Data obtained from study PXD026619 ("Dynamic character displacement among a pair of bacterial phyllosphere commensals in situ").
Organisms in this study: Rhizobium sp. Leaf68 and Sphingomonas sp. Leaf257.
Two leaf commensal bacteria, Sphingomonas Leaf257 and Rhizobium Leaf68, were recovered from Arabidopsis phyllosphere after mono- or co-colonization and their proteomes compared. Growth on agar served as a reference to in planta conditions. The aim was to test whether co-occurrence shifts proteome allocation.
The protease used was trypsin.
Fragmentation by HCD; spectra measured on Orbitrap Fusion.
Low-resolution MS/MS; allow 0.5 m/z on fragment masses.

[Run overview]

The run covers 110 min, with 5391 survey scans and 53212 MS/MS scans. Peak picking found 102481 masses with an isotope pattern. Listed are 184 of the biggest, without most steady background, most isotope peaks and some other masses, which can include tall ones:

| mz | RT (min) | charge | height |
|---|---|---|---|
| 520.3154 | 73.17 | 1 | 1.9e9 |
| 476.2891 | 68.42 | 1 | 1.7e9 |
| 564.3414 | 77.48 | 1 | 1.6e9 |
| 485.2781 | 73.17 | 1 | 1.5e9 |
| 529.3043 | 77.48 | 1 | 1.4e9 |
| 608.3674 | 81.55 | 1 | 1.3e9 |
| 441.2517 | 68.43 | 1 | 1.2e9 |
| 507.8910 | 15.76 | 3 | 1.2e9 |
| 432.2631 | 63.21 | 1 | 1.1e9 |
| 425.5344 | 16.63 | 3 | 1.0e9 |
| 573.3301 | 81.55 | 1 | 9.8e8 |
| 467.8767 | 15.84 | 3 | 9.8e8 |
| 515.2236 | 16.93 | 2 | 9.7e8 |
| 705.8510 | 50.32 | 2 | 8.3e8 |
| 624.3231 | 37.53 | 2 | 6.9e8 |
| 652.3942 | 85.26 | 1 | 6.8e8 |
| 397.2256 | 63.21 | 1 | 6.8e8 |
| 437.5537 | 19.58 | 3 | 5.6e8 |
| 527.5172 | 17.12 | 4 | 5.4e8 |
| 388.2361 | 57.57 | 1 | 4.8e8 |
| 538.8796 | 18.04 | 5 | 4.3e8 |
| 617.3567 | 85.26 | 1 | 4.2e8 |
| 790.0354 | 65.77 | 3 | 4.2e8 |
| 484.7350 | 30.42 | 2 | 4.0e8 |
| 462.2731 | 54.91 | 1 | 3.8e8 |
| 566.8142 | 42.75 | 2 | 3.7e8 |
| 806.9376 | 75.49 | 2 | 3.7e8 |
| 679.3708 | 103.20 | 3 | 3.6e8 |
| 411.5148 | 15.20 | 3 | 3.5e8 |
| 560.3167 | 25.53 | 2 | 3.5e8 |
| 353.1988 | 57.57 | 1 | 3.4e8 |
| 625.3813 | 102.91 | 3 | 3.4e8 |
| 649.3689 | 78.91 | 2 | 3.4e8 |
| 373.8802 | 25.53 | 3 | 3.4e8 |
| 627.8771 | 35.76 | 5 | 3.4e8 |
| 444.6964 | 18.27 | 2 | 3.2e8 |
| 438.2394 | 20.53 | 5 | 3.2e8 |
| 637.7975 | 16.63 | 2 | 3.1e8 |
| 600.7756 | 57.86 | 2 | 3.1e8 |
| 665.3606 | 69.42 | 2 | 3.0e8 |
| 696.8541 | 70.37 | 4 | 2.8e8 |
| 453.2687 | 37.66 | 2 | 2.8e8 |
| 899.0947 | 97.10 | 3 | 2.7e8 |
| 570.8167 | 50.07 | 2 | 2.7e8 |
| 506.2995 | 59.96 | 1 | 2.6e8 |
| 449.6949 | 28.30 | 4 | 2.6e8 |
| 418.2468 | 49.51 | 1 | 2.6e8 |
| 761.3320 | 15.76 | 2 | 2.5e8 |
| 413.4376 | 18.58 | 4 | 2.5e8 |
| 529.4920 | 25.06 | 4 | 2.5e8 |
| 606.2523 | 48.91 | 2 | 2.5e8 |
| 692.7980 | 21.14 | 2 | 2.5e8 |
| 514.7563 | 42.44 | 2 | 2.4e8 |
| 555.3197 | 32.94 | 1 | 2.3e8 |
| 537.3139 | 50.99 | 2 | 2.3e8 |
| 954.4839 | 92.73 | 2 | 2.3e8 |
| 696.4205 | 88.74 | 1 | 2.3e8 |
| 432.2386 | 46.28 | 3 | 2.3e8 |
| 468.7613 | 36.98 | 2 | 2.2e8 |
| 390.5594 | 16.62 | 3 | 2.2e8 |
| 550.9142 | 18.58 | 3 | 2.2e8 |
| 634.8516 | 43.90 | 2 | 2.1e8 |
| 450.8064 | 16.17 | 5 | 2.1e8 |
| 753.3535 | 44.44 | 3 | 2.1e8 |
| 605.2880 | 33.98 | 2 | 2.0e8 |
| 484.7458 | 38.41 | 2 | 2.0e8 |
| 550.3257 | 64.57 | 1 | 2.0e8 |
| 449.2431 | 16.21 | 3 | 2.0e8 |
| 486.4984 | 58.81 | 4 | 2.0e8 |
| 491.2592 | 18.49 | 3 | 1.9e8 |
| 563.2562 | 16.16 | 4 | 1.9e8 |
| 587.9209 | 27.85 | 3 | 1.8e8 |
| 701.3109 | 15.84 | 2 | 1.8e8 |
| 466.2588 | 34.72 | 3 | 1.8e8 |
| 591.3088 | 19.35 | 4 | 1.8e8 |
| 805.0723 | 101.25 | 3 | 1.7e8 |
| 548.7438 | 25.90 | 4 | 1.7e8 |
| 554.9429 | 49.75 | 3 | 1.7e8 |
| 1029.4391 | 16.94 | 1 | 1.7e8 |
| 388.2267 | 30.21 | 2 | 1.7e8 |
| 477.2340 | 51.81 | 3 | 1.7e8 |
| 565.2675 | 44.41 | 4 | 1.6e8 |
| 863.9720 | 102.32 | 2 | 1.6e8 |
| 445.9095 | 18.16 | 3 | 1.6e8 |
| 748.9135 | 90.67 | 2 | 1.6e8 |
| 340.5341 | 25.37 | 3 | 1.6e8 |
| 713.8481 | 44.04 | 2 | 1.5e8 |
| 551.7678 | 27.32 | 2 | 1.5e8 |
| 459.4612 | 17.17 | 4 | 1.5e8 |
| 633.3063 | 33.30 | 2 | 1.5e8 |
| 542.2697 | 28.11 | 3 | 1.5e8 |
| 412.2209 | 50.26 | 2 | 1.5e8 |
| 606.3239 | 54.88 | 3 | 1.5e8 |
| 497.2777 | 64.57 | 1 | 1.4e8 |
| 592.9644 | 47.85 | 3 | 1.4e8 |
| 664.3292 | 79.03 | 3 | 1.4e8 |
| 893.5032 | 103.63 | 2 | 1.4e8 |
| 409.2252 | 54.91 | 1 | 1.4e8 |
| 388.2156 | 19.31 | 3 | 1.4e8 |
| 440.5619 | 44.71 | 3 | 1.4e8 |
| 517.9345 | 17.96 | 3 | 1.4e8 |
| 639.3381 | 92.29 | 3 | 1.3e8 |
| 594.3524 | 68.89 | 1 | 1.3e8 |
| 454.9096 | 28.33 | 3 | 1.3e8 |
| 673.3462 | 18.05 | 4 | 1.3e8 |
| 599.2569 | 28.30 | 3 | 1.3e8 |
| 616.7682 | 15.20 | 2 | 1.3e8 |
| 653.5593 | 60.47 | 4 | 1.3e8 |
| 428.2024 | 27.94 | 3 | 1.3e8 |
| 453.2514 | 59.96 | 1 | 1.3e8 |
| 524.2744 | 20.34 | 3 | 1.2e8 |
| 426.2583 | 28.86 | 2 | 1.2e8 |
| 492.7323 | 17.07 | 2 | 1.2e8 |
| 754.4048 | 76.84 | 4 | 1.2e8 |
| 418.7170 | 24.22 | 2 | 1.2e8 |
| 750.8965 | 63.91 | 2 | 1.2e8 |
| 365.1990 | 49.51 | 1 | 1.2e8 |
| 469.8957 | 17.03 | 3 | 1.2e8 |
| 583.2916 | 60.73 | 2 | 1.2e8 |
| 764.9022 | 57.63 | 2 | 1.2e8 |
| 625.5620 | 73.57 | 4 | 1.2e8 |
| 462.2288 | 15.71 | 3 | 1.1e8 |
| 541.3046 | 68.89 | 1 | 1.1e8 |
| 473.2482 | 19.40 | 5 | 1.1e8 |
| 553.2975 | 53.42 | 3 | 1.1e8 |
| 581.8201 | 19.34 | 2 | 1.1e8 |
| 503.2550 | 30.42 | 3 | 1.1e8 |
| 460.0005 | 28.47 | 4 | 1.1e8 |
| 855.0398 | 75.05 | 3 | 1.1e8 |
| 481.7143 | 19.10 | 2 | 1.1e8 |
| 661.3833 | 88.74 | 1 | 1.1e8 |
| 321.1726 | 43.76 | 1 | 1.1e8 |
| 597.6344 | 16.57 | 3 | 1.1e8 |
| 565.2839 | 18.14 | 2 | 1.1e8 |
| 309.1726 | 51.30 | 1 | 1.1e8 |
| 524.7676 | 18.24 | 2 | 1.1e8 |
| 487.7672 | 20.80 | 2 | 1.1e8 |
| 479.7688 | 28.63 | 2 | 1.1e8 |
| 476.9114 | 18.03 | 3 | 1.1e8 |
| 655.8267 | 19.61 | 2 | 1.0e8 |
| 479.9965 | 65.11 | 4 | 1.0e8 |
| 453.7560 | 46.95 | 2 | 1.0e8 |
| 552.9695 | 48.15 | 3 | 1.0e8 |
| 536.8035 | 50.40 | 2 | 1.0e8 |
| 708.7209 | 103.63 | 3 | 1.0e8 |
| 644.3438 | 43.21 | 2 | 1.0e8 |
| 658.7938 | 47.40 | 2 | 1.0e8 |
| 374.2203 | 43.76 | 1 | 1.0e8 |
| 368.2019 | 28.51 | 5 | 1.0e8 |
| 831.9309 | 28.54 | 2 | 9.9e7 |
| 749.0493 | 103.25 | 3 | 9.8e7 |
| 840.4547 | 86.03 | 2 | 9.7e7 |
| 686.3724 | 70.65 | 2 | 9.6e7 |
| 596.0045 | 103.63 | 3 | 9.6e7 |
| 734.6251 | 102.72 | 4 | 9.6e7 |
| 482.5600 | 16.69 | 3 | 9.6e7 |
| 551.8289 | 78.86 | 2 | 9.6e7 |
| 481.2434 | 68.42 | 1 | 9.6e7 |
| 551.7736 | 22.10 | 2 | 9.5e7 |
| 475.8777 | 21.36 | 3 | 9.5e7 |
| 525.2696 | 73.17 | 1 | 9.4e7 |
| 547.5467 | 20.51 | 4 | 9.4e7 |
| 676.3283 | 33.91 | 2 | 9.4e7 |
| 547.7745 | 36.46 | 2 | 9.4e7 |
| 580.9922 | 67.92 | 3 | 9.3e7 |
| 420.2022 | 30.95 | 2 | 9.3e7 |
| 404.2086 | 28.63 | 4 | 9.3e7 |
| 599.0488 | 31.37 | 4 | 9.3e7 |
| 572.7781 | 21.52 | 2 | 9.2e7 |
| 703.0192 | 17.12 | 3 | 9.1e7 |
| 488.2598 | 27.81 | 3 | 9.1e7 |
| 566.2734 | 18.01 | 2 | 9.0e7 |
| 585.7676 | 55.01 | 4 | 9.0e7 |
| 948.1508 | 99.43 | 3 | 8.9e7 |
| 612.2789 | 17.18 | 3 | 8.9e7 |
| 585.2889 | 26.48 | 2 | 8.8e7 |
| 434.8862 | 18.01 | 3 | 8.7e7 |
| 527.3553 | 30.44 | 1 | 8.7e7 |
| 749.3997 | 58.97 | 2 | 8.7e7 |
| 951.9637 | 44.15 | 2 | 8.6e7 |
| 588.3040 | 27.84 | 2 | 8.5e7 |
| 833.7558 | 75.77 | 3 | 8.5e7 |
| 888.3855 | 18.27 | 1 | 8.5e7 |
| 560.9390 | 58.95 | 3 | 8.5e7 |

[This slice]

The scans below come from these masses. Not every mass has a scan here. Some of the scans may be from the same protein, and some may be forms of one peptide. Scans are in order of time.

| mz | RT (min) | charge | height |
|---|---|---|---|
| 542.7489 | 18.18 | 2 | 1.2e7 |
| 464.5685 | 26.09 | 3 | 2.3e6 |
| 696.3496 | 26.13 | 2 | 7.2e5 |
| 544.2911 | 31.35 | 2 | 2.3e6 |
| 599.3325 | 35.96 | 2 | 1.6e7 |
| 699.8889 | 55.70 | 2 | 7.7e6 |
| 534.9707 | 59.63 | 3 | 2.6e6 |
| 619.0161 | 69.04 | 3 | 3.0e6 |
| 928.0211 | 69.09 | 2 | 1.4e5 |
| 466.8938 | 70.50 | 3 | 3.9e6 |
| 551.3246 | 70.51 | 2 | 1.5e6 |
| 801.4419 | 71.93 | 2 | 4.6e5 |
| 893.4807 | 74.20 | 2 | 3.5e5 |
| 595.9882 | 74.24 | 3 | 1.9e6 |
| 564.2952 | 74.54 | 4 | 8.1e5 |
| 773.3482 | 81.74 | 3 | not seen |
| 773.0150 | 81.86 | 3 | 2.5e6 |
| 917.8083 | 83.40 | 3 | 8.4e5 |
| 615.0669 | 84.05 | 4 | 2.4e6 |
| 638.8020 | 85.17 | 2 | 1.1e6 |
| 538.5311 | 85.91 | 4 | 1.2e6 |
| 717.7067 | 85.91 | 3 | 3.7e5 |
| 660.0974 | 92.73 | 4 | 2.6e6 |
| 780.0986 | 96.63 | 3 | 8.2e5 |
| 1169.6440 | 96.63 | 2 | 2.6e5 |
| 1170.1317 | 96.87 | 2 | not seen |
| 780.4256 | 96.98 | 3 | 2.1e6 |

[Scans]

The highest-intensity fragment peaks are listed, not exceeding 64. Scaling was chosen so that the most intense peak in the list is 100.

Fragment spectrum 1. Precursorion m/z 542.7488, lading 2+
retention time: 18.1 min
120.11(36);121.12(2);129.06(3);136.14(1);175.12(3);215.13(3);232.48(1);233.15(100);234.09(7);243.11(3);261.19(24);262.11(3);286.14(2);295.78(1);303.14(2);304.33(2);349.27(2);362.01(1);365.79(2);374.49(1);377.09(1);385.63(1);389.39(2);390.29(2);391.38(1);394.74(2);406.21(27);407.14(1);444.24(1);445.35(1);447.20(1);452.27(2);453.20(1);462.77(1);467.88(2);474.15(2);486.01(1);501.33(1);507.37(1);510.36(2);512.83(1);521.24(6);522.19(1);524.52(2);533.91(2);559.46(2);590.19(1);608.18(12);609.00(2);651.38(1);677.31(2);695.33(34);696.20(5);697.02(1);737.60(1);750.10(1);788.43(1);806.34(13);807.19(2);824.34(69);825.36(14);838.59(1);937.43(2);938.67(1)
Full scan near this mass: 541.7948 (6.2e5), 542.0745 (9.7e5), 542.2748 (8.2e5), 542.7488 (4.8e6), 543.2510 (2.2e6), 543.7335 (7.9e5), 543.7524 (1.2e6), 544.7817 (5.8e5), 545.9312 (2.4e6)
Fragment assignments: y1 (175.12) | y2 (262.11) | y3 (349.27) | y4 (406.21) | y5 (521.24) | y6 (608.18) | y7 (695.33) | y8 (824.34) | y9 (937.43) | b2 (261.19) | b3 (390.29) | y8-H2O (806.34) | b2-H2O (243.11) | a2 (233.15) | y4 isotope (407.14) | y5 isotope (522.19) | y6 isotope (609.00) | y7 isotope (696.20) | y8-H2O isotope (807.19) | y8 isotope (825.36)
Possible sequences: {"FIESSDGSSR": "firm"}
From: TonB-dependent receptor (N4G62_12820, A0ABU5LSJ4, Sphingomonas sanguinis)

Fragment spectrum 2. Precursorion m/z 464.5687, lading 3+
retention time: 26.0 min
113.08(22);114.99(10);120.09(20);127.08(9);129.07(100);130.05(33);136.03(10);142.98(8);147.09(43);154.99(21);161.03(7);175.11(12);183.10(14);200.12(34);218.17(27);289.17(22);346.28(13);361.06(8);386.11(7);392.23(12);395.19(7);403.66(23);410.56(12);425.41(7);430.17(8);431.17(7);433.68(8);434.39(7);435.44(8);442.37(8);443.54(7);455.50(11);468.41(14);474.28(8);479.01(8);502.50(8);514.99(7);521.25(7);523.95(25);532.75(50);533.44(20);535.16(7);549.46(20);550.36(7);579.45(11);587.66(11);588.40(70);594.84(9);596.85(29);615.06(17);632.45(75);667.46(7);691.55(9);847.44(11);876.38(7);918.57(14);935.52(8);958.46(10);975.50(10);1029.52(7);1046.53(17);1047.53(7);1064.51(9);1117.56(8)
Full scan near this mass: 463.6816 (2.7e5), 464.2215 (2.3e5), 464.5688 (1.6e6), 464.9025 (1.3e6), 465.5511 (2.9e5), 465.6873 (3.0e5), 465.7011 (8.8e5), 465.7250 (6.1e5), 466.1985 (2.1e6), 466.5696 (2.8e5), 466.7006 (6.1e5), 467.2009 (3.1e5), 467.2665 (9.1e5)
Fragment assignments: y1 (147.09) | y2 (218.17) | y3 (289.17) | y6 (691.55) | y6++ (346.28) | y7++ (403.66) | y8 (935.52) | y8++ (468.41) | y9 (1064.51) | y9++ (532.75) | y10++ (596.85) | y11++ (632.45) | b2 (129.07) | b3 (200.12) | y9-H2O (1046.53) | y9-H2O++ (523.95) | b11++ or y10-H2O++ (587.66) | imm. F (120.09)
Possible sequences: {"GAAQEEDRFVAAK": "firm"}
From: a variant or close relative of Serine O-acetyltransferase (N4G62_07560, A0ABU5LPN2, Sphingomonas sanguinis)

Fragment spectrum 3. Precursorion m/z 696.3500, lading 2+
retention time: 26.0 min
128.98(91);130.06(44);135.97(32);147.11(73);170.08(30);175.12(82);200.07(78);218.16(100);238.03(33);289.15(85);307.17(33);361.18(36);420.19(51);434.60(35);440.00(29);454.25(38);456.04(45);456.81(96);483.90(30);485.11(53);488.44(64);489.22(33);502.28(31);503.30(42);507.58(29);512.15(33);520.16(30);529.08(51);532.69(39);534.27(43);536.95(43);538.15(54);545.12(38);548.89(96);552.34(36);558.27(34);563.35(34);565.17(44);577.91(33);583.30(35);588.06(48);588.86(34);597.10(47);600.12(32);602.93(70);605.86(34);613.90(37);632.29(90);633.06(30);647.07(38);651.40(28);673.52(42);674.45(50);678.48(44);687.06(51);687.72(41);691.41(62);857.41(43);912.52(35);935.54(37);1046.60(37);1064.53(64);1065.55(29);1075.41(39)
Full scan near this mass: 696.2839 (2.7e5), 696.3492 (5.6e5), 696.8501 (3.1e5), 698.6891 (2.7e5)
The same neutral mass as scan 2, in a different charge state and at about the same time. The peaks in common include scan 2's b3, y1, y2, y3, y6, y8, y9 and y11++.
Fragment assignments: y1 (147.11) | y2 (218.16) | y3 (289.15) | y6 (691.41) | y8 (935.54) | y9 (1064.53) | y11++ (632.29) | b2 (128.98) | b3 (200.07) | b8 (857.41) | b5-NH3 (440.00) | p-H2O++ (687.72) | y9 isotope (1065.55)
Possible sequences: {"GAAQEEDRFVAAK": "firm"}
From: a variant or close relative of Serine O-acetyltransferase (N4G62_07560, A0ABU5LPN2, Sphingomonas sanguinis)

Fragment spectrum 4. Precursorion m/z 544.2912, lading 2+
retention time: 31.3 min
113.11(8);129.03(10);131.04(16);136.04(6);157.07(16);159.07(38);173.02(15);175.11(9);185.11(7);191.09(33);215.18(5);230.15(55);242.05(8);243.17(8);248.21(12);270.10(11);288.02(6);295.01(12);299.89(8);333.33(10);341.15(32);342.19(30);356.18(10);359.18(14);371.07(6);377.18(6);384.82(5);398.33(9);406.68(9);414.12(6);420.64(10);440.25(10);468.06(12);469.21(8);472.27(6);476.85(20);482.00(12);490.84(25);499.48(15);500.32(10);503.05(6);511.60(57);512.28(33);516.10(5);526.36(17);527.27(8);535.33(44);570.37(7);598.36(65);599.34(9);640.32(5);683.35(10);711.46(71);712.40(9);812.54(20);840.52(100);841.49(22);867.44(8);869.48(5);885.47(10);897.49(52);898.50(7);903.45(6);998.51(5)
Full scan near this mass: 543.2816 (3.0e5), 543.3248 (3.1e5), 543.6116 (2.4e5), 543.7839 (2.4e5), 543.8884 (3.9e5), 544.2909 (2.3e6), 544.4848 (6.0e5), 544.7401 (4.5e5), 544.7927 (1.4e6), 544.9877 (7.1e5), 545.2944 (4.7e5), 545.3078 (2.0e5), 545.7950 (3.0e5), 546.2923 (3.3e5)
Fragment assignments: y2 (191.09) | y3 (248.21) | y4 (377.18) | y8 (903.45) | b2 (185.11) | b3 (341.15) | b5 (598.36) | b6 (711.46) | b7 (840.52) | b8 (897.49) | y2-H2O (173.02) | y3-H2O (230.15) | y4-H2O (359.18) | y5-H2O (472.27) | y8-H2O (885.47) | a2 (157.07) | a5 (570.37) | a7 (812.54) | a8 (869.48) | p-H2O++ (535.33) | b5 isotope (599.34) | b6 isotope (712.40) | b7 isotope (841.49) | b8 isotope (898.50)
Possible sequences: {"ALRQELEGTA": "firm"}
From: Serine O-acetyltransferase (N4G62_07560, A0ABU5LPN2, Sphingomonas sanguinis)

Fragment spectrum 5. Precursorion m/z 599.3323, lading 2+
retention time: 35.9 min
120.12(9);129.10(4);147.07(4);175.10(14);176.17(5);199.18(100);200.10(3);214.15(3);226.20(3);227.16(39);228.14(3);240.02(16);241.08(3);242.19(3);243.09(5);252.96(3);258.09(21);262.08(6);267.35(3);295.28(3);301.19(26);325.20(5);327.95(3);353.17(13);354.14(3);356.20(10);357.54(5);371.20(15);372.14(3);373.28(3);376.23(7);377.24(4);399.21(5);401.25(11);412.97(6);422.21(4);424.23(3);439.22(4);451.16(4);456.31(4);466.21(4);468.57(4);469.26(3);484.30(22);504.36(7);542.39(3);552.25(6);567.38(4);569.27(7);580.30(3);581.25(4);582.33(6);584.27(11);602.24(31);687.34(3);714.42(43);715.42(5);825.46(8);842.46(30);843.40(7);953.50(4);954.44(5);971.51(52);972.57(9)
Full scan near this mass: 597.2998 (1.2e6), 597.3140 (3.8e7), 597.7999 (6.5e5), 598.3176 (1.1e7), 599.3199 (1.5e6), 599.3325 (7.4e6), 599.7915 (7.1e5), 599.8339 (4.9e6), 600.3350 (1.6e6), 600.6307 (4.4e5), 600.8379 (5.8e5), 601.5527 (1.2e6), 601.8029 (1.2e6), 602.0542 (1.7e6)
Fragment assignments: y1 (175.10) | y2 (262.08) | y3 (376.23) | y4 (504.36) | y5++ (301.19) | y6 (714.42) | y7 (842.46) | y8 (971.51) | b2 (227.16) | b3 (356.20) | b4 (484.30) | y5-NH3 (584.27) | y7-NH3 (825.46) | y8-H2O (953.50) | y8-NH3 (954.44) | b4-H2O (466.21) | b5-NH3 (580.30) | a2 (199.18) | a4 (456.31) | y6 isotope (715.42) | y7 isotope (843.40) | y8 isotope (972.57)
Possible sequences: {"LIEQLPQNSR": "firm"}
From: TonB-dependent receptor (N4G62_12820, A0ABU5LSJ4, Sphingomonas sanguinis)

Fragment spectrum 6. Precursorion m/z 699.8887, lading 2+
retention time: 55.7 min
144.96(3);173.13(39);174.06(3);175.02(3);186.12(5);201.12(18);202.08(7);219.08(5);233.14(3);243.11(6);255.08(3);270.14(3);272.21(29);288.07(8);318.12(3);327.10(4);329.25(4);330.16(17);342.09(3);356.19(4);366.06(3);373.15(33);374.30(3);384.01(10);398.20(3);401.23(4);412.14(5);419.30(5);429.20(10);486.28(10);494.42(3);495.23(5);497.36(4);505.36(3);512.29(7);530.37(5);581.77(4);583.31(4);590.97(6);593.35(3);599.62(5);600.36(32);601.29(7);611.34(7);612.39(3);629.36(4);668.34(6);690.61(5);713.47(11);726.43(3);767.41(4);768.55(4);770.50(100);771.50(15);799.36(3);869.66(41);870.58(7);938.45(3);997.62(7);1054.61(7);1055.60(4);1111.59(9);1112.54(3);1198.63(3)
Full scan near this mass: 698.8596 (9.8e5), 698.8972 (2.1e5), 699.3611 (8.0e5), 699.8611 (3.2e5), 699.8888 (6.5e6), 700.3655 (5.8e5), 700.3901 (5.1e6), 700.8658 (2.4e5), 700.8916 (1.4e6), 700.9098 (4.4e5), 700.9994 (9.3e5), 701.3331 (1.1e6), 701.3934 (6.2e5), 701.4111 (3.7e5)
Fragment assignments: y2 (272.21) | y3 (373.15) | y4 (486.28) | y5 (600.36) | y6 (713.47) | y7 (770.50) | y8 (869.66) | y9 (997.62) | y10 (1054.61) | y11 (1111.59) | y12 (1198.63) | b2 (201.12) | b3 (288.07) | b6 (530.37) | b7 (629.36) | b9 (799.36) | y2-NH3 (255.08) | y3-NH3 (356.19) | y5-NH3 (583.31) | b3-H2O (270.14) | b4-H2O (327.10) | b6-H2O (512.29) | b7-H2O (611.34) | b8-H2O (668.34) | a2 (173.13) | y7 isotope (771.50) | y8 isotope (870.58) | y10 isotope (1055.60) | y11 isotope (1112.54)
Possible sequences: {"SLSGGQVGINITPR": "firm"}
From: TonB-dependent receptor (N4G62_12820, A0ABU5LSJ4, Sphingomonas sanguinis)

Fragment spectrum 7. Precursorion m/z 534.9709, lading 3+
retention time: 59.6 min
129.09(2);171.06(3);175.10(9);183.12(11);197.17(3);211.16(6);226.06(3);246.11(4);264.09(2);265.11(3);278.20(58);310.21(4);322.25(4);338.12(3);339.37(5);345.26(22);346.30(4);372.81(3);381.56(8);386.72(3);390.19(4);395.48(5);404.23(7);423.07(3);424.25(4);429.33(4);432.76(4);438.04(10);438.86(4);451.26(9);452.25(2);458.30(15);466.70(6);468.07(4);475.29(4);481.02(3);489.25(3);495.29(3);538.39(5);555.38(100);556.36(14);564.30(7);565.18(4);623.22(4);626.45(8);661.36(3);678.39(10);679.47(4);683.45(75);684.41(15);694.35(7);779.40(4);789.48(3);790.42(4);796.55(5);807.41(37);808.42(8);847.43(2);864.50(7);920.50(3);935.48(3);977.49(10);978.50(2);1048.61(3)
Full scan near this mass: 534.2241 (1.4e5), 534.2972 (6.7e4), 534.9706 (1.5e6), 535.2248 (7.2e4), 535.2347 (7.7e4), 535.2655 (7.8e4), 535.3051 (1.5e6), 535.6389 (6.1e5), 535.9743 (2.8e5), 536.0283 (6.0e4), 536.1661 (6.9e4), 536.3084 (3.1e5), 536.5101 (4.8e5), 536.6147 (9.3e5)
Fragment assignments: y1 (175.10) | y2 (246.11) | y3 (345.26) | y4 (458.30) | y5 (555.38) | y5++ (278.20) | y6 (626.45) | y7 (683.45) | y8 (796.55) | b3 (322.25) | b4 (451.26) | b5 (564.30) | b6 (678.39) | b7 (807.41) | b7++ (404.23) | b8 (920.50) | b9 (977.49) | b9++ (489.25) | b10 (1048.61) | y5-NH3 (538.39) | b6-NH3 (661.36) | b7-NH3 (790.42) | b4 isotope (452.25) | y5 isotope (556.36) | y7 isotope (684.41) | b7 isotope (808.42) | b9 isotope (978.50)
Possible sequences: {"IAHELNELGAPIVAR": "firm"}
From: Serine O-acetyltransferase (N4G62_07560, A0ABU5LPN2, Sphingomonas sanguinis)

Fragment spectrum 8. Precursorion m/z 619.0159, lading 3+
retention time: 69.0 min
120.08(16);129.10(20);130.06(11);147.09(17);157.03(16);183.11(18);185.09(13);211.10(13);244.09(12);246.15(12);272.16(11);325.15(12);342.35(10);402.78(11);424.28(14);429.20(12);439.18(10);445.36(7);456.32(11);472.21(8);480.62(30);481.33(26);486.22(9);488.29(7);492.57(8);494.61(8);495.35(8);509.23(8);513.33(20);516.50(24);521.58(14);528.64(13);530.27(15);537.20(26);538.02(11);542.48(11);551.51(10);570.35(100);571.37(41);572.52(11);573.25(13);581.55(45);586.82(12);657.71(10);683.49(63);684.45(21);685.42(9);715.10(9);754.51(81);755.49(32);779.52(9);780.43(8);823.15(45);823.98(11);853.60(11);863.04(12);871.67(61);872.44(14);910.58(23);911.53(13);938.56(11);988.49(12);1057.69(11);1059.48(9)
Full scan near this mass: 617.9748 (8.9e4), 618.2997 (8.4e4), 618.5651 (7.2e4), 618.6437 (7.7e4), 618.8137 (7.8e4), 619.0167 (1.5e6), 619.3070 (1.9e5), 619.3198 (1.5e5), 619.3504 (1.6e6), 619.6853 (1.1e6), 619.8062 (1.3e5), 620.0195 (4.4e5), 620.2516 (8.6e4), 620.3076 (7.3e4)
Fragment assignments: y1 (147.09) | y2 (246.15) | y4 (456.32) | y5 (513.33) | y6 (570.35) | y7 (683.49) | y8 (754.51) | y9 (853.60) | y10 (910.58) | y11 (1057.69) | y13++ (657.71) | y14++ (715.10) | y15++ (779.52) | y16++ (823.15) | y17++ (871.67) | y17+++ (581.55) | b2 (211.10) | b10++ (551.51) | b11++ (586.82) | y1-H2O (129.10) | y5-H2O (495.35) | a2 (183.11) | imm. F (120.08) | y6 isotope (571.37) | y7 isotope (684.45) | y8 isotope (755.49) | y10 isotope (911.53)
Possible sequences: {"IPSEDKQFGVALGGPIVK": "firm"}
From: TonB-dependent receptor (N4G62_12820, A0ABU5LSJ4, Sphingomonas sanguinis)

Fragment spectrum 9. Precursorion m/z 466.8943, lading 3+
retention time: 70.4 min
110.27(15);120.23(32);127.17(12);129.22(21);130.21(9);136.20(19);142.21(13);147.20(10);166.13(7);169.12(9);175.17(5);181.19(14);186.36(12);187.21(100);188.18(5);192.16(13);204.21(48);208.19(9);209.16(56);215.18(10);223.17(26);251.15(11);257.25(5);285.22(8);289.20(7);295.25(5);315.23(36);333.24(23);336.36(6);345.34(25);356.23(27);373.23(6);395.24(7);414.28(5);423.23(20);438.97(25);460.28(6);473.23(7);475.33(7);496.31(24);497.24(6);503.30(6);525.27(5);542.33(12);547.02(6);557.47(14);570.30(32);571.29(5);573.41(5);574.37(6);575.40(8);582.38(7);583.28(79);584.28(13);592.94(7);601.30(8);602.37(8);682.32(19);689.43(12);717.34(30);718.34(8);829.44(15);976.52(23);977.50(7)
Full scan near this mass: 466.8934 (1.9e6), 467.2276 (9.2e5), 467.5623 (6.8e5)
Fragment assignments: y1 (147.20) | y2 (204.21) | y3 (333.24) | y4 (496.31) | y5 (583.28) | y6 (682.32) | y7 (829.44) | y8 (976.52) | y9++ (557.47) | y10++ (592.94) | b2 (215.18) | b4 (423.23) | b5 (570.30) | b6 (717.34) | y1-H2O (129.22) | y3-H2O (315.23) | a2 (187.21) | a4 (395.24) | a5 (542.33) | imm. F (120.23) | imm. Y (136.20) | y4 isotope (497.24) | b5 isotope (571.29) | y5 isotope (584.28) | b6 isotope (718.34) | y8 isotope (977.50)
Possible sequences: {"DVAHFFVSYEGK": "firm"}
From: TonB-dependent receptor (N4G62_12820, A0ABU5LSJ4, Sphingomonas sanguinis)

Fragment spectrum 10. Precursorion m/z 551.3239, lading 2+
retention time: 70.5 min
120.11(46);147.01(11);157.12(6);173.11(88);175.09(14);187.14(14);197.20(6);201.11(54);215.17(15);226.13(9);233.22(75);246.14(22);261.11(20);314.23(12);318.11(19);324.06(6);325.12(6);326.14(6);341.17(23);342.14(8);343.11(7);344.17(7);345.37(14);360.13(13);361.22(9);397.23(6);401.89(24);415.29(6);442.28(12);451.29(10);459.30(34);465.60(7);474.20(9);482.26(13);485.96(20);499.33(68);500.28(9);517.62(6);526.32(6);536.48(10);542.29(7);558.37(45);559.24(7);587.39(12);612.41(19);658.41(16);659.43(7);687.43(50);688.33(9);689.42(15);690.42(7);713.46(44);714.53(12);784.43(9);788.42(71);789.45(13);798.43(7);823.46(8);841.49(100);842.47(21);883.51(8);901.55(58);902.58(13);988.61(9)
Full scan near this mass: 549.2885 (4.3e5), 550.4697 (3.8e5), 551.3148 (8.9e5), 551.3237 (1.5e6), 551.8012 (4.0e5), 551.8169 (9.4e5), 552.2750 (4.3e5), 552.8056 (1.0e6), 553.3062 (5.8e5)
Fragment assignments: y1 (175.09) | y4 (499.33) | y5 (612.41) | y6 (713.46) | y7 (784.43) | y8 (841.49) | y9 (988.61) | b2 (261.11) | b3 (318.11) | y1-H2O (157.12) | y4-NH3 (482.26) | y8-H2O (823.46) | y9-H2O++ (485.96) | a2 (233.22) | p-H2O++ (542.29) | imm. F (120.11) | y4 isotope (500.28) | y6 isotope (714.53) | y8 isotope (842.47)
Possible sequences: {"LFGATLPQVR": "firm"}
From: Serine O-acetyltransferase (N4G62_07560, A0ABU5LPN2, Sphingomonas sanguinis)

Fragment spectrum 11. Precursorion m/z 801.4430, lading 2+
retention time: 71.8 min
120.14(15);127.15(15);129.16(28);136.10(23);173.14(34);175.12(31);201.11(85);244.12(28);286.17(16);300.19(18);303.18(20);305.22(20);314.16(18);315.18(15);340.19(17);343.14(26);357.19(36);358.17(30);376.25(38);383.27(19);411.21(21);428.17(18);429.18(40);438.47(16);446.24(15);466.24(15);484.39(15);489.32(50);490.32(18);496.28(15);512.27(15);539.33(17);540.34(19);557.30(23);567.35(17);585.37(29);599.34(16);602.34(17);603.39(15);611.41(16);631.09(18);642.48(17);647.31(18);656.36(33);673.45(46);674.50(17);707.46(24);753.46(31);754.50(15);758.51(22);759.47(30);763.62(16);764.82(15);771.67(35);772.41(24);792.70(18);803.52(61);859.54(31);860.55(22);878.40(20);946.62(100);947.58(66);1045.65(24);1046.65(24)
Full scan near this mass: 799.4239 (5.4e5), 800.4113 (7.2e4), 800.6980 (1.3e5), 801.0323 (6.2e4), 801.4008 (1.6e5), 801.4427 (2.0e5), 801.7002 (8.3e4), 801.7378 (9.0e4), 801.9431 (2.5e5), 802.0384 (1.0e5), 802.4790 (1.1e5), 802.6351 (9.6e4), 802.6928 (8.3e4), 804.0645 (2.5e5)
Fragment assignments: y3 (305.22) | y4 (376.25) | y5 (489.32) | y6 (602.34) | y7 (673.45) | y8 (772.41) | y9 (859.54) | y10 (946.62) | y11 (1045.65) | b2 (201.11) | b3 (314.16) | b4 (429.18) | b5 (557.30) | b6 (656.36) | y1-H2O (129.16) | y6-NH3 (585.37) | b4-H2O (411.21) | b5-H2O (539.33) | b5-NH3 (540.34) | a2 (173.14) | a3 (286.17) | p-H2O++ (792.70) | y5 isotope (490.32) | y7 isotope (674.50) | y9 isotope (860.55) | y10 isotope (947.58)
Possible sequences: {"AELDQVSSVAIIAGTK": "firm"}
From: TonB-dependent receptor (N4G62_12820, A0ABU5LSJ4, Sphingomonas sanguinis)

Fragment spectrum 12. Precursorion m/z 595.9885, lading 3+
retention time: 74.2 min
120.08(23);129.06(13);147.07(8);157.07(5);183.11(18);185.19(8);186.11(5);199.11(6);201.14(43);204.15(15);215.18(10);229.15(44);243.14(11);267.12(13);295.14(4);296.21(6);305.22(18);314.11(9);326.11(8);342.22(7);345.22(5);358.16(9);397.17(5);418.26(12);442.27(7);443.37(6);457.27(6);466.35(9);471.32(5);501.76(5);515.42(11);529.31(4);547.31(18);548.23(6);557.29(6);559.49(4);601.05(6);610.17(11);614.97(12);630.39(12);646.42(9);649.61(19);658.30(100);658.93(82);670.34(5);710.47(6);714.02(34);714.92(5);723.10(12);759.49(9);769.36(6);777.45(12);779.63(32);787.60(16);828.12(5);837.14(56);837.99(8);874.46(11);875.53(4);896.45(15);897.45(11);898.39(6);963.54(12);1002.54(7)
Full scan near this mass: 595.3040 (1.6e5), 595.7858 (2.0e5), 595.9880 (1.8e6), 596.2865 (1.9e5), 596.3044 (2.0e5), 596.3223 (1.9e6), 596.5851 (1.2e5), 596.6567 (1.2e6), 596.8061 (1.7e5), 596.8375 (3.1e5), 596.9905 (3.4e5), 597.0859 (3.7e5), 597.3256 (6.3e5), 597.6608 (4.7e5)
Fragment assignments: y1 (147.07) | y2 (204.15) | y3 (305.22) | y4 (418.26) | y5 (547.31) | y6 (646.42) | y7 (759.49) | y8 (874.46) | y9 (1002.54) | y9++ (501.76) | y10++ (559.49) | y11++ (610.17) | y12++ (658.30) | y13++ (723.10) | y14++ (779.63) | y15++ (837.14) | b2 (229.15) | b3 (342.22) | b4 (471.32) | y1-H2O (129.06) | y5-H2O (529.31) | y12-H2O++ (649.61) | y13-H2O++ (714.02) | a2 (201.14) | y5 isotope (548.23) | y8 isotope (875.53)
Possible sequences: {"IDLEPTDKDLVELTGK": "firm"}
From: TonB-dependent receptor (N4G62_12820, A0ABU5LSJ4, Sphingomonas sanguinis)

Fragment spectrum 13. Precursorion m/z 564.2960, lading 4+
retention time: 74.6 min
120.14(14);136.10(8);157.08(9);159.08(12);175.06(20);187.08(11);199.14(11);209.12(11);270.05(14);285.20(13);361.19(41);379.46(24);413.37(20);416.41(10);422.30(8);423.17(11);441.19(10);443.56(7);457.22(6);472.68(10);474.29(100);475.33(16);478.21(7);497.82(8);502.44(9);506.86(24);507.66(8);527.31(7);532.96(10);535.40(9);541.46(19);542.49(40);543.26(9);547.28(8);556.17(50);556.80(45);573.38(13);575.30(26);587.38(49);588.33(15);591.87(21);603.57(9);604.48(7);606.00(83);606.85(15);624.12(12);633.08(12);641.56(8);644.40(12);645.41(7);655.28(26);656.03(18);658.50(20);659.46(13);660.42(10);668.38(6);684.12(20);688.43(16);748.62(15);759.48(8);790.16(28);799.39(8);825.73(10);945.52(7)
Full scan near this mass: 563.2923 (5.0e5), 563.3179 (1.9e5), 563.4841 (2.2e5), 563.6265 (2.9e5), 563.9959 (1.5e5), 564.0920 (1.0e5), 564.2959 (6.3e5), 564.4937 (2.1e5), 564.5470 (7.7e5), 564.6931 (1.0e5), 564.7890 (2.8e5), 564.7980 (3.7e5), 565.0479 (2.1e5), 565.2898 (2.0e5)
Fragment assignments: y1 (175.06) | y3 (361.19) | y4 (474.29) | y5 (587.38) | y6 (658.50) | y7 (759.48) | y9 (945.52) | b2 (285.20) | b8++ (478.21) | b9++ (506.86) | b10++ (556.17) | b11++ (606.00) | b12++ (655.28) | b13++ (684.12) | b14++ (748.62) | b15++ (799.39) | y4-NH3 (457.22) | b4-H2O (527.31) | b10-H2O++ (547.28) | imm. F (120.14) | y4 isotope (475.33) | y5 isotope (588.33)
Possible sequences: {"HFFIDHGTGVVVGETAIIGER": "firm"}
From: Serine O-acetyltransferase (N4G62_07560, A0ABU5LPN2, Sphingomonas sanguinis)

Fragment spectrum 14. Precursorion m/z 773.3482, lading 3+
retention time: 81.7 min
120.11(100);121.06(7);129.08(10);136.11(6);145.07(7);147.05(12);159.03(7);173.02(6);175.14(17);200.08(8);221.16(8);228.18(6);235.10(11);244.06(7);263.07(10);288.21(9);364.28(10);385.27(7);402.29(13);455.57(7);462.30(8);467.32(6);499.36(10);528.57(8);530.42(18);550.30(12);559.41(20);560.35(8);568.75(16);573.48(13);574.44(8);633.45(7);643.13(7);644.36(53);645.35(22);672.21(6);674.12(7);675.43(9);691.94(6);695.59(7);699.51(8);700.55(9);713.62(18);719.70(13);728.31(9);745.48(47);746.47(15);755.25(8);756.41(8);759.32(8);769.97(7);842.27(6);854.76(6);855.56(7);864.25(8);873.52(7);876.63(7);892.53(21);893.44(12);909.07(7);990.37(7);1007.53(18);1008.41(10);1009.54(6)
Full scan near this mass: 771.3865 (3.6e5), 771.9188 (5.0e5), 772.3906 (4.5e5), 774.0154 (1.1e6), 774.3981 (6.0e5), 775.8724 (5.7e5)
Fragment assignments: y1 (175.14) | y2 (288.21) | y3 (402.29) | y4 (530.42) | y5 (644.36) | y6 (745.48) | y7 (892.53) | y8 (1007.53) | b2 (145.07) | b13++ (713.62) | y3-NH3 (385.27) | b3-H2O (228.18) | b7-NH3 (756.41) | b11-H2O++ (573.48) | imm. F (120.11) | y5 isotope (645.35) | y6 isotope (746.47) | y7 isotope (893.44) | y8 isotope (1008.41)
Possible sequences: {"SGTNEFHGEGFFDFTNQNLR via the M+1 peak": "good"}
From: TonB-dependent receptor (N4G62_12820, A0ABU5LSJ4, Sphingomonas sanguinis)

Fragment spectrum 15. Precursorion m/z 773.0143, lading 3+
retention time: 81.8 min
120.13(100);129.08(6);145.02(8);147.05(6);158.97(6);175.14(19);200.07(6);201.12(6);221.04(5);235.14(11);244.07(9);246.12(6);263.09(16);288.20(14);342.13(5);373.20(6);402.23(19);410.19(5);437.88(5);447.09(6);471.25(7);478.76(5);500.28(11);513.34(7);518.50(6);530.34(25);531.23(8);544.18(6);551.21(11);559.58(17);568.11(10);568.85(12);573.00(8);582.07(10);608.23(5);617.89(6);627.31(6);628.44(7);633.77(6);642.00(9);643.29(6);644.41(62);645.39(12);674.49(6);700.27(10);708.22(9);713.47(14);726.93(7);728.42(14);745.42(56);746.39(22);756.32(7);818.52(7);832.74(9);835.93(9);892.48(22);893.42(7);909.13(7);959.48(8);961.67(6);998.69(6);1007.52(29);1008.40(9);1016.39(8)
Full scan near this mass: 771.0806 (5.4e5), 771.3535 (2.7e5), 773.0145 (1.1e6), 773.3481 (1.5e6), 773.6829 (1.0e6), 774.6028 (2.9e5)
Fragment assignments: y1 (175.14) | y2 (288.20) | y3 (402.23) | y4 (530.34) | y5 (644.41) | y6 (745.42) | y6++ (373.20) | y7 (892.48) | y8 (1007.52) | b2 (145.02) | b3 (246.12) | b9 (959.48) | b10 (1016.39) | b11++ (582.07) | b13++ (713.47) | y4-NH3 (513.34) | y5-NH3 (627.31) | y6-NH3 (728.42) | b4-H2O (342.13) | b5-H2O (471.25) | b7-NH3 (756.32) | imm. F (120.13) | y4 isotope (531.23) | y5 isotope (645.39) | y6 isotope (746.39) | y7 isotope (893.42) | y8 isotope (1008.40)
Possible sequences: {"SGTNEFHGEGFFDFTNQNLR": "firm"}
From: TonB-dependent receptor (N4G62_12820, A0ABU5LSJ4, Sphingomonas sanguinis)

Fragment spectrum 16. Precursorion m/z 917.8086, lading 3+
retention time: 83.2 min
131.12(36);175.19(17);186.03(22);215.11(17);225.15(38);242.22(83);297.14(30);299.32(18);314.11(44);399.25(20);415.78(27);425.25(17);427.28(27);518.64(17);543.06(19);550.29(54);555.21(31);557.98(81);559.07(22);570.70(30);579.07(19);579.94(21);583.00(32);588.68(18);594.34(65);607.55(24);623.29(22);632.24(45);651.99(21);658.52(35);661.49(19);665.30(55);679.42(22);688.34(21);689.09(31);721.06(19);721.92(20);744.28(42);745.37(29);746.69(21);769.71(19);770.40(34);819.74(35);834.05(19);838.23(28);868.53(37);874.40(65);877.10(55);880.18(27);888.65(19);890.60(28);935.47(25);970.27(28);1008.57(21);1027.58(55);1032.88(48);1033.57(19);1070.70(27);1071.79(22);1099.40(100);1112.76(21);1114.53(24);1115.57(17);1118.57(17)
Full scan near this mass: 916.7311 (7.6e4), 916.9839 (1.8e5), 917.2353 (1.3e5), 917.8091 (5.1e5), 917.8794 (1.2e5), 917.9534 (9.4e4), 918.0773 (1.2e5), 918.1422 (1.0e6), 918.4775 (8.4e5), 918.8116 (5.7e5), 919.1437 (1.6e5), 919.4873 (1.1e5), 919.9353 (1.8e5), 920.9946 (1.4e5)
Fragment assignments: y1 (175.19) | y4 (550.29) | y5 (665.30) | y8 (1008.57) | y10++ (583.00) | y13++ (770.40) | y14++ (819.74) | y15++ (877.10) | y17++ (970.27) | y19++ (1070.70) | y20++ (1099.40) | y25+++ (880.18) | b2 (242.22) | b3 (299.32) | b5 (427.28) | b6 (555.21) | b7-H2O (594.34)
Possible sequences: {"IQGGAQGSNSVNVFIDGVSQKDYVLR": "firm"}
From: TonB-dependent receptor (N4G62_12820, A0ABU5LSJ4, Sphingomonas sanguinis)

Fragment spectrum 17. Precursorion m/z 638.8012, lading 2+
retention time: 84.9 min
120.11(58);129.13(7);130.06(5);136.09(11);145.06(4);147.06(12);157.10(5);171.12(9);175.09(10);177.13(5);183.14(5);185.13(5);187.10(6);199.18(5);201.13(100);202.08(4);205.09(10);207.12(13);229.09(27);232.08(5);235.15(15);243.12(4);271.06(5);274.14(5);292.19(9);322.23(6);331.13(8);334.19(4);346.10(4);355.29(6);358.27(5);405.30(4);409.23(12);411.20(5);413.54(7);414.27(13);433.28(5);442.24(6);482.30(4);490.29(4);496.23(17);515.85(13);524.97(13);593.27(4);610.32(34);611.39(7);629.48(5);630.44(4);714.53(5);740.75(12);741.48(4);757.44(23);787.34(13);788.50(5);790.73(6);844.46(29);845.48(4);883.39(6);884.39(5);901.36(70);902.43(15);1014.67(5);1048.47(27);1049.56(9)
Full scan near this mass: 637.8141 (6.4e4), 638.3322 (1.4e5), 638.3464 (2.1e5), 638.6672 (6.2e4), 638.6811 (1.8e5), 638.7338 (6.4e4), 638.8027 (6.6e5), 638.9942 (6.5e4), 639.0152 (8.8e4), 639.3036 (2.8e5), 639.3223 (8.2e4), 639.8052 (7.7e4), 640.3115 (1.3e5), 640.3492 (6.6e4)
Fragment assignments: y1 (175.09) | y2 (322.23) | y3 (409.23) | y4 (496.23) | y5 (610.32) | y6 (757.44) | y7 (844.46) | y8 (901.36) | y9 (1048.47) | y9++ (524.97) | b2 (229.09) | b4 (433.28) | y1-H2O (157.10) | y5-NH3 (593.27) | y8-H2O (883.39) | y9-H2O++ (515.85) | b3-H2O (358.27) | a2 (201.13) | a4 (405.30) | imm. F (120.11) | y5 isotope (611.39) | y7 isotope (845.48) | y8 isotope (902.43) | y9 isotope (1049.56)
Possible sequences: {"DIFGSFNSSFR": "firm"}
From: TonB-dependent receptor (N4G62_12820, A0ABU5LSJ4, Sphingomonas sanguinis)

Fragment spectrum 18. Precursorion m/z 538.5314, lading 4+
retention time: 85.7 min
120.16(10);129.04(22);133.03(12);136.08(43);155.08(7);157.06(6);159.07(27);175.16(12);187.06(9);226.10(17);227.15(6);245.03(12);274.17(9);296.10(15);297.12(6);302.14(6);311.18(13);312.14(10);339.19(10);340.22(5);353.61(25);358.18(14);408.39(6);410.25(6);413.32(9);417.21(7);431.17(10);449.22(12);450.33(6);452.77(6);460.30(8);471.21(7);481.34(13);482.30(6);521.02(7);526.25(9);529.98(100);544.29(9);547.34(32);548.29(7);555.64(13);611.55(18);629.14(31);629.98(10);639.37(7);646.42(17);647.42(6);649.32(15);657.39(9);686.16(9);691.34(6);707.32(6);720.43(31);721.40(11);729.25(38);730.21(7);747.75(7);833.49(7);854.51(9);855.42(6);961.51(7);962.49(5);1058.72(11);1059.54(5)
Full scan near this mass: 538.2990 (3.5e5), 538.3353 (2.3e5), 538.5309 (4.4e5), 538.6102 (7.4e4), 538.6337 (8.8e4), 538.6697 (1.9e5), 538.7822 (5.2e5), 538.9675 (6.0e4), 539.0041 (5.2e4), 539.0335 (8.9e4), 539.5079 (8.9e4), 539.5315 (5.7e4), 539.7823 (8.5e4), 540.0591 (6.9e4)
Fragment assignments: y1 (175.16) | y3 (449.22) | y5 (649.32) | y6 (720.43) | y7 (833.49) | y7++ (417.21) | y8++ (452.77) | y9 (961.51) | y9++ (481.34) | y10 (1058.72) | y10++ (529.98) | y10+++ (353.61) | y11++ (611.55) | y12++ (691.34) | b2 (187.06) | b3 (302.14) | b4 (431.17) | b5 (544.29) | b6 (657.39) | b9++ (547.34) | b5-H2O (526.25) | b6-H2O (639.37) | a2 (159.07) | a3 (274.17) | imm. Y (136.08) | y6 isotope (721.40) | y9 isotope (962.49) | y10 isotope (1059.54)
Possible sequences: {"SVDEILLC(+57.02)YPGAIASLHHR": "firm"}
From: Serine O-acetyltransferase (N4G62_07560, A0ABU5LPN2, Sphingomonas sanguinis)

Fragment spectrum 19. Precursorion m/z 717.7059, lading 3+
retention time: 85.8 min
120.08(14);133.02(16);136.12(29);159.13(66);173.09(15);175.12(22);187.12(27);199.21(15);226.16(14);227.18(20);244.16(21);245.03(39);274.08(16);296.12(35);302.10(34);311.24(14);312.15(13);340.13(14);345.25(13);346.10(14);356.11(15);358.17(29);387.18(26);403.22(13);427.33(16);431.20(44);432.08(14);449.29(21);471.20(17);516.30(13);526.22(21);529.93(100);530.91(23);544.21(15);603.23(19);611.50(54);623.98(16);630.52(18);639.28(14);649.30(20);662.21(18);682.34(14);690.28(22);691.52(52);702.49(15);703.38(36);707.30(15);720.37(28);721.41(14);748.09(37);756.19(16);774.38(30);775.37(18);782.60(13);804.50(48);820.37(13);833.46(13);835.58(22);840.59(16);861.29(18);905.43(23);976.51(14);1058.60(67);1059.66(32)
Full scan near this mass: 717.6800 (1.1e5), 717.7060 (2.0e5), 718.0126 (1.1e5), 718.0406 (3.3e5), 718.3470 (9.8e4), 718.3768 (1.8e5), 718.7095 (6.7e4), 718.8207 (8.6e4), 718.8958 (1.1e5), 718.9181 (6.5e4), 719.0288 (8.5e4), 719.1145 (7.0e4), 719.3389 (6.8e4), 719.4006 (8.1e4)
Same neutral mass as scan 18, in a different charge state and at about the same time. The peaks in common include that scan's y3, y5, y6, y7, y10, y10++, y11++ and y12++.
Fragment assignments: y1 (175.12) | y2 (312.15) | y3 (449.29) | y5 (649.30) | y6 (720.37) | y7 (833.46) | y10 (1058.60) | y10++ (529.93) | y11++ (611.50) | y12++ (691.52) | y13++ (748.09) | y14++ (804.50) | y15++ (861.29) | b2 (187.12) | b3 (302.10) | b4 (431.20) | b5 (544.21) | y6-NH3 (703.38) | b5-H2O (526.22) | a2 (159.13) | a3 (274.08) | a4 (403.22) | a5 (516.30) | imm. Y (136.12) | b4 isotope (432.08) | y6 isotope (721.41) | y10 isotope (1059.66)
Possible sequences: {"SVDEILLC(+57.02)YPGAIASLHHR": "firm"}
From: Serine O-acetyltransferase (N4G62_07560, A0ABU5LPN2, Sphingomonas sanguinis)

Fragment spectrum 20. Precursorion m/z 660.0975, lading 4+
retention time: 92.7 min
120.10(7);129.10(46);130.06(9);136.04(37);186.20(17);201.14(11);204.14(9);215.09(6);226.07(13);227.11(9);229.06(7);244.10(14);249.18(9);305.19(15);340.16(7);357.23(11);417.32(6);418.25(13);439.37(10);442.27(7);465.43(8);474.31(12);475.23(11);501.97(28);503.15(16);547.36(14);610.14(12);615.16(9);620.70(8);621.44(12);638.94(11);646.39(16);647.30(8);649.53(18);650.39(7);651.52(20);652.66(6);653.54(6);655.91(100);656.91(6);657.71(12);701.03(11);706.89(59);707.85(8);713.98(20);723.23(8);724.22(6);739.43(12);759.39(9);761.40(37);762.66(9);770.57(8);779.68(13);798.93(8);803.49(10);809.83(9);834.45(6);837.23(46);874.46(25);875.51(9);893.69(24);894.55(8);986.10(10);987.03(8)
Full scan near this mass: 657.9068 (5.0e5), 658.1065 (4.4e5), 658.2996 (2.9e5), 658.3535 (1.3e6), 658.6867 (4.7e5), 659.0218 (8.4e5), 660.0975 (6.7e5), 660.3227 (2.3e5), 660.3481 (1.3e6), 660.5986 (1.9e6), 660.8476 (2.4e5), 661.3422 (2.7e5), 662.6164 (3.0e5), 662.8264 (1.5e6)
Relative to scan 12, this peptide measures about 851.42 Da heavier. Shared peaks include scan 12's y5, y6, y7, y8, y9++, y11++, y13++ and y14++.
Fragment assignments: y2 (204.14) | y3 (305.19) | y4 (418.25) | y5 (547.36) | y6 (646.39) | y7 (759.39) | y8 (874.46) | y9++ (501.97) | y11++ (610.14) | y13++ (723.23) | y14++ (779.68) | y16++ (893.69) | y17+++ (638.94) | y18++ (986.10) | y19+++ (706.89) | y21+++ (798.93) | b2 (244.10) | b3 (357.23) | y1-H2O (129.10) | y12-H2O++ (649.53) | y13-H2O++ (713.98) | y14-H2O++ (770.57) | b2-H2O (226.07) | b3-NH3 (340.16) | b7-H2O (834.45) | y15++ or y22+++ (837.23) | p-H2O++++ (655.91) | imm. F (120.10) | imm. Y (136.04) | y6 isotope (647.30) | y8 isotope (875.51)
Possible sequences: {"QDLYFGKIDLEPTDKDLVELTGK": "firm"}
From: TonB-dependent receptor (N4G62_12820, A0ABU5LSJ4, Sphingomonas sanguinis)

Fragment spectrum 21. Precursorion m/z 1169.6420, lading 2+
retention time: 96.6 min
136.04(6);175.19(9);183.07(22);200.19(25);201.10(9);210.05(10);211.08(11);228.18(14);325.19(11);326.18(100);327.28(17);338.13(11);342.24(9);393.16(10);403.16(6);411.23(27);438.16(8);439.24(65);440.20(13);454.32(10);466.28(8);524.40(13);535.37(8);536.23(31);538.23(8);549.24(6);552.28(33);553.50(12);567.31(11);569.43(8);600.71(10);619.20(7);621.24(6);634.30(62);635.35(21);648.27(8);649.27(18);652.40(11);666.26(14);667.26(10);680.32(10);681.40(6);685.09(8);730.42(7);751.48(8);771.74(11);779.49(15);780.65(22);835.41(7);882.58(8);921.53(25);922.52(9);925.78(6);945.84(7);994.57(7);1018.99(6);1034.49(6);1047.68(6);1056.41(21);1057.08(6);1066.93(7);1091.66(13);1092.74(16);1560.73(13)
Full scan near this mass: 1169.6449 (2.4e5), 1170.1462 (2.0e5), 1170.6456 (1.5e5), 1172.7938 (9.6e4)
Fragment assignments: y1 (175.19) | y2 (338.13) | y3 (466.28) | y5 (634.30) | y8 (921.53) | y15++ (780.65) | y20++ (1056.41) | b2 (228.18) | b3 (325.19) | b7 (779.49) | y6-NH3 (730.42) | b2-H2O (210.05) | b2-NH3 (211.08) | b5-H2O (535.37) | b5-NH3 (536.23) | b6-H2O (648.27) | b6-NH3 (649.27) | a2 (200.19) | a7 (751.48) | y10 or b10 (1091.66) | imm. Y (136.04) | y5 isotope (635.35) | y8 isotope (922.52)
Possible sequences: {"QVPIDILPTNGVAVSSLPAQYR": "firm"}
From: TonB-dependent receptor (N4G62_12820, A0ABU5LSJ4, Sphingomonas sanguinis)

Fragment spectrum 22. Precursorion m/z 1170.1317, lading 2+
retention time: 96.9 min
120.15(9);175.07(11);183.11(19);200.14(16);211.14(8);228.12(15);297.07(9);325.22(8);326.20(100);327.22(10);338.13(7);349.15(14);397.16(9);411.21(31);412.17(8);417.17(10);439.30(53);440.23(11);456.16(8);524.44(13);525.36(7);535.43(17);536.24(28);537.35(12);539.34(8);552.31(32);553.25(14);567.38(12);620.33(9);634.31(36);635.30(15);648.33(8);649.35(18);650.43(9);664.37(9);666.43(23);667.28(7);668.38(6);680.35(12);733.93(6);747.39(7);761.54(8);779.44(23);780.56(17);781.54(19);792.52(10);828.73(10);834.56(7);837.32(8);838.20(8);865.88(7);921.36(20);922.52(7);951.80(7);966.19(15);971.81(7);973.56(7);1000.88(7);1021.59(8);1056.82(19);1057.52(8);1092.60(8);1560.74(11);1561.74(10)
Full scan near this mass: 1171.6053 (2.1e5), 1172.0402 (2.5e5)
Fragment assignments: y1 (175.07) | y2 (338.13) | y5 (634.31) | y6 (747.39) | y7 (834.56) | y8 (921.36) | y15 (1560.74) | y16++ (837.32) | y18++ (951.80) | y20++ (1056.82) | b2 (228.12) | b3 (325.22) | b5 (553.25) | b6 (666.43) | b7 (779.44) | b10 (1092.60) | b2-NH3 (211.14) | b5-NH3 (536.24) | b6-H2O (648.33) | b6-NH3 (649.35) | b7-H2O (761.54) | a2 (200.14) | a3 (297.07) | y5 isotope (635.30) | b6-NH3 isotope (650.43) | b6 isotope (667.28) | y8 isotope (922.52) | y15 isotope (1561.74)
Possible sequences: {"QVPIDILPTN(+0.98)GVAVSSLPAQYR": "tentative"}
From: TonB-dependent receptor (N4G62_12820, A0ABU5LSJ4, Sphingomonas sanguinis), if the peptide is right

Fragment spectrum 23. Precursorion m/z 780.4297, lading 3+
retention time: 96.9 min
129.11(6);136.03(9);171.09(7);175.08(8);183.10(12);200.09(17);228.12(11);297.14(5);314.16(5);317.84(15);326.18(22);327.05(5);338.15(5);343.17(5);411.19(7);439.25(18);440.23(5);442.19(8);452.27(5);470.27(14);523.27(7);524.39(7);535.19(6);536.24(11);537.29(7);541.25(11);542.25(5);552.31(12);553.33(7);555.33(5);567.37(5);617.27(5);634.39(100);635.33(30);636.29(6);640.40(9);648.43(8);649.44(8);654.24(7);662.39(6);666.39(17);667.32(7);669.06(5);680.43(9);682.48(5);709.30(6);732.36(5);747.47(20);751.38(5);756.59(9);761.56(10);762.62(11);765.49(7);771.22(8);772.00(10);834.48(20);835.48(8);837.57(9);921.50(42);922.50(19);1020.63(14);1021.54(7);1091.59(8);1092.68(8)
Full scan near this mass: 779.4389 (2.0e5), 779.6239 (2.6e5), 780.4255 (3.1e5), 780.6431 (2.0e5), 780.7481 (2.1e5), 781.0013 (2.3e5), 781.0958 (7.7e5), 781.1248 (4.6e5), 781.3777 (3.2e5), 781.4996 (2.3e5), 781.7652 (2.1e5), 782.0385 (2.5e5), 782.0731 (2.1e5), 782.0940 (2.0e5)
Against scan 21, the neutral mass is about 1.00 Da heavier. Shared peaks include scan 21's b2, y1, y2, y5 and y8.
Fragment assignments: y1 (175.08) | y2 (338.15) | y5 (634.39) | y5++ (317.84) | y6 (747.47) | y7 (834.48) | y8 (921.50) | y9 (1020.63) | y10 (1091.59) | y14++ (732.36) | y16++ (837.57) | b2 (228.12) | b5 (553.33) | b6 (666.39) | b10 (1092.68) | y5-NH3 (617.27) | y15-H2O++ (772.00) | b5-NH3 (536.24) | b6-H2O (648.43) | b6-NH3 (649.44) | b7-H2O (761.56) | a2 (200.09) | a3 (297.14) | imm. Y (136.03) | y5 isotope (635.33) | b6 isotope (667.32) | y7 isotope (835.48) | y8 isotope (922.50) | y9 isotope (1021.54)
Possible sequences: {"QVPIDILPTN(+0.98)GVAVSSLPAQYR": "fair", "QVPIDILPTNGVAVSSLPAQYR via the M+1 peak": "speculative"}
From: TonB-dependent receptor (N4G62_12820, A0ABU5LSJ4, Sphingomonas sanguinis)

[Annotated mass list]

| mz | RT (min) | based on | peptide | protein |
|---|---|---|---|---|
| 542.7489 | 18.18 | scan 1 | FIESSDGSSR | TonB-dependent receptor (A0ABU5LSJ4) |
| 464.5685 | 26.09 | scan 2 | GAAQEEDRFVAAK | a variant or close relative of Serine O-acetyltransferase (A0ABU5LPN2) |
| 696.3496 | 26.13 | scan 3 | GAAQEEDRFVAAK | a variant or close relative of Serine O-acetyltransferase (A0ABU5LPN2) |
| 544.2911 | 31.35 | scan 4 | ALRQELEGTA | Serine O-acetyltransferase (A0ABU5LPN2) |
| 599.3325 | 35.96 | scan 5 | LIEQLPQNSR | TonB-dependent receptor (A0ABU5LSJ4) |
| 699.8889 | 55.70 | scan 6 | SLSGGQVGINITPR | TonB-dependent receptor (A0ABU5LSJ4) |
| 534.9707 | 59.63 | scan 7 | IAHELNELGAPIVAR | Serine O-acetyltransferase (A0ABU5LPN2) |
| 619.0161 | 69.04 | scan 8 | IPSEDKQFGVALGGPIVK | TonB-dependent receptor (A0ABU5LSJ4) |
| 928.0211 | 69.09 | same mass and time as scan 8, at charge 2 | IPSEDKQFGVALGGPIVK | TonB-dependent receptor (A0ABU5LSJ4) |
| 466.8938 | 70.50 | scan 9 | DVAHFFVSYEGK | TonB-dependent receptor (A0ABU5LSJ4) |
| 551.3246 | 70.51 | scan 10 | LFGATLPQVR | Serine O-acetyltransferase (A0ABU5LPN2) |
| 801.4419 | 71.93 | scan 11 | AELDQVSSVAIIAGTK | TonB-dependent receptor (A0ABU5LSJ4) |
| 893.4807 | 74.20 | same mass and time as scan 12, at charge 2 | IDLEPTDKDLVELTGK | TonB-dependent receptor (A0ABU5LSJ4) |
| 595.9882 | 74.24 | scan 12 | IDLEPTDKDLVELTGK | TonB-dependent receptor (A0ABU5LSJ4) |
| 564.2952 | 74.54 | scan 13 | HFFIDHGTGVVVGETAIIGER | Serine O-acetyltransferase (A0ABU5LPN2) |
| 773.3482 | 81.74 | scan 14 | SGTNEFHGEGFFDFTNQNLR via the M+1 peak | TonB-dependent receptor (A0ABU5LSJ4) |
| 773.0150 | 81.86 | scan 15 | SGTNEFHGEGFFDFTNQNLR | TonB-dependent receptor (A0ABU5LSJ4) |
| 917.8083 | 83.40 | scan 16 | IQGGAQGSNSVNVFIDGVSQKDYVLR | TonB-dependent receptor (A0ABU5LSJ4) |
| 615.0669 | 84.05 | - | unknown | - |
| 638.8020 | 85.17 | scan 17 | DIFGSFNSSFR | TonB-dependent receptor (A0ABU5LSJ4) |
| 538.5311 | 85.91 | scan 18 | SVDEILLC(+57.02)YPGAIASLHHR | Serine O-acetyltransferase (A0ABU5LPN2) |
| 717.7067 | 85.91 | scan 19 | SVDEILLC(+57.02)YPGAIASLHHR | Serine O-acetyltransferase (A0ABU5LPN2) |
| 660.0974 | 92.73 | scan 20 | QDLYFGKIDLEPTDKDLVELTGK | TonB-dependent receptor (A0ABU5LSJ4) |
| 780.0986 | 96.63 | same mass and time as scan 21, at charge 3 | QVPIDILPTNGVAVSSLPAQYR | TonB-dependent receptor (A0ABU5LSJ4) |
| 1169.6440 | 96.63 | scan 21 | QVPIDILPTNGVAVSSLPAQYR | TonB-dependent receptor (A0ABU5LSJ4) |
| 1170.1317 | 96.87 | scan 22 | QVPIDILPTN(+0.98)GVAVSSLPAQYR (only a guess) | TonB-dependent receptor (A0ABU5LSJ4), if the peptide is right |
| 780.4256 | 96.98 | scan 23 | QVPIDILPTN(+0.98)GVAVSSLPAQYR (uncertain) | TonB-dependent receptor (A0ABU5LSJ4) |

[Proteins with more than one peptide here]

- Scans 1, 5, 6, 8, 9, 11, 12, 14, 15, 16, 17, 20, 21 and 23: 12 peptides of TonB-dependent receptor (N4G62_12820, A0ABU5LSJ4, Sphingomonas sanguinis). These scans cover residues 154-177, 191-226, 257-292, 307-336 and 339-394 of its 1027 residues. Scan 22 may belong here too.
- Scans 2, 3, 4, 7, 10, 13, 18 and 19: 6 peptides of Serine O-acetyltransferase (N4G62_07560, A0ABU5LPN2, Sphingomonas sanguinis) or of its close relatives.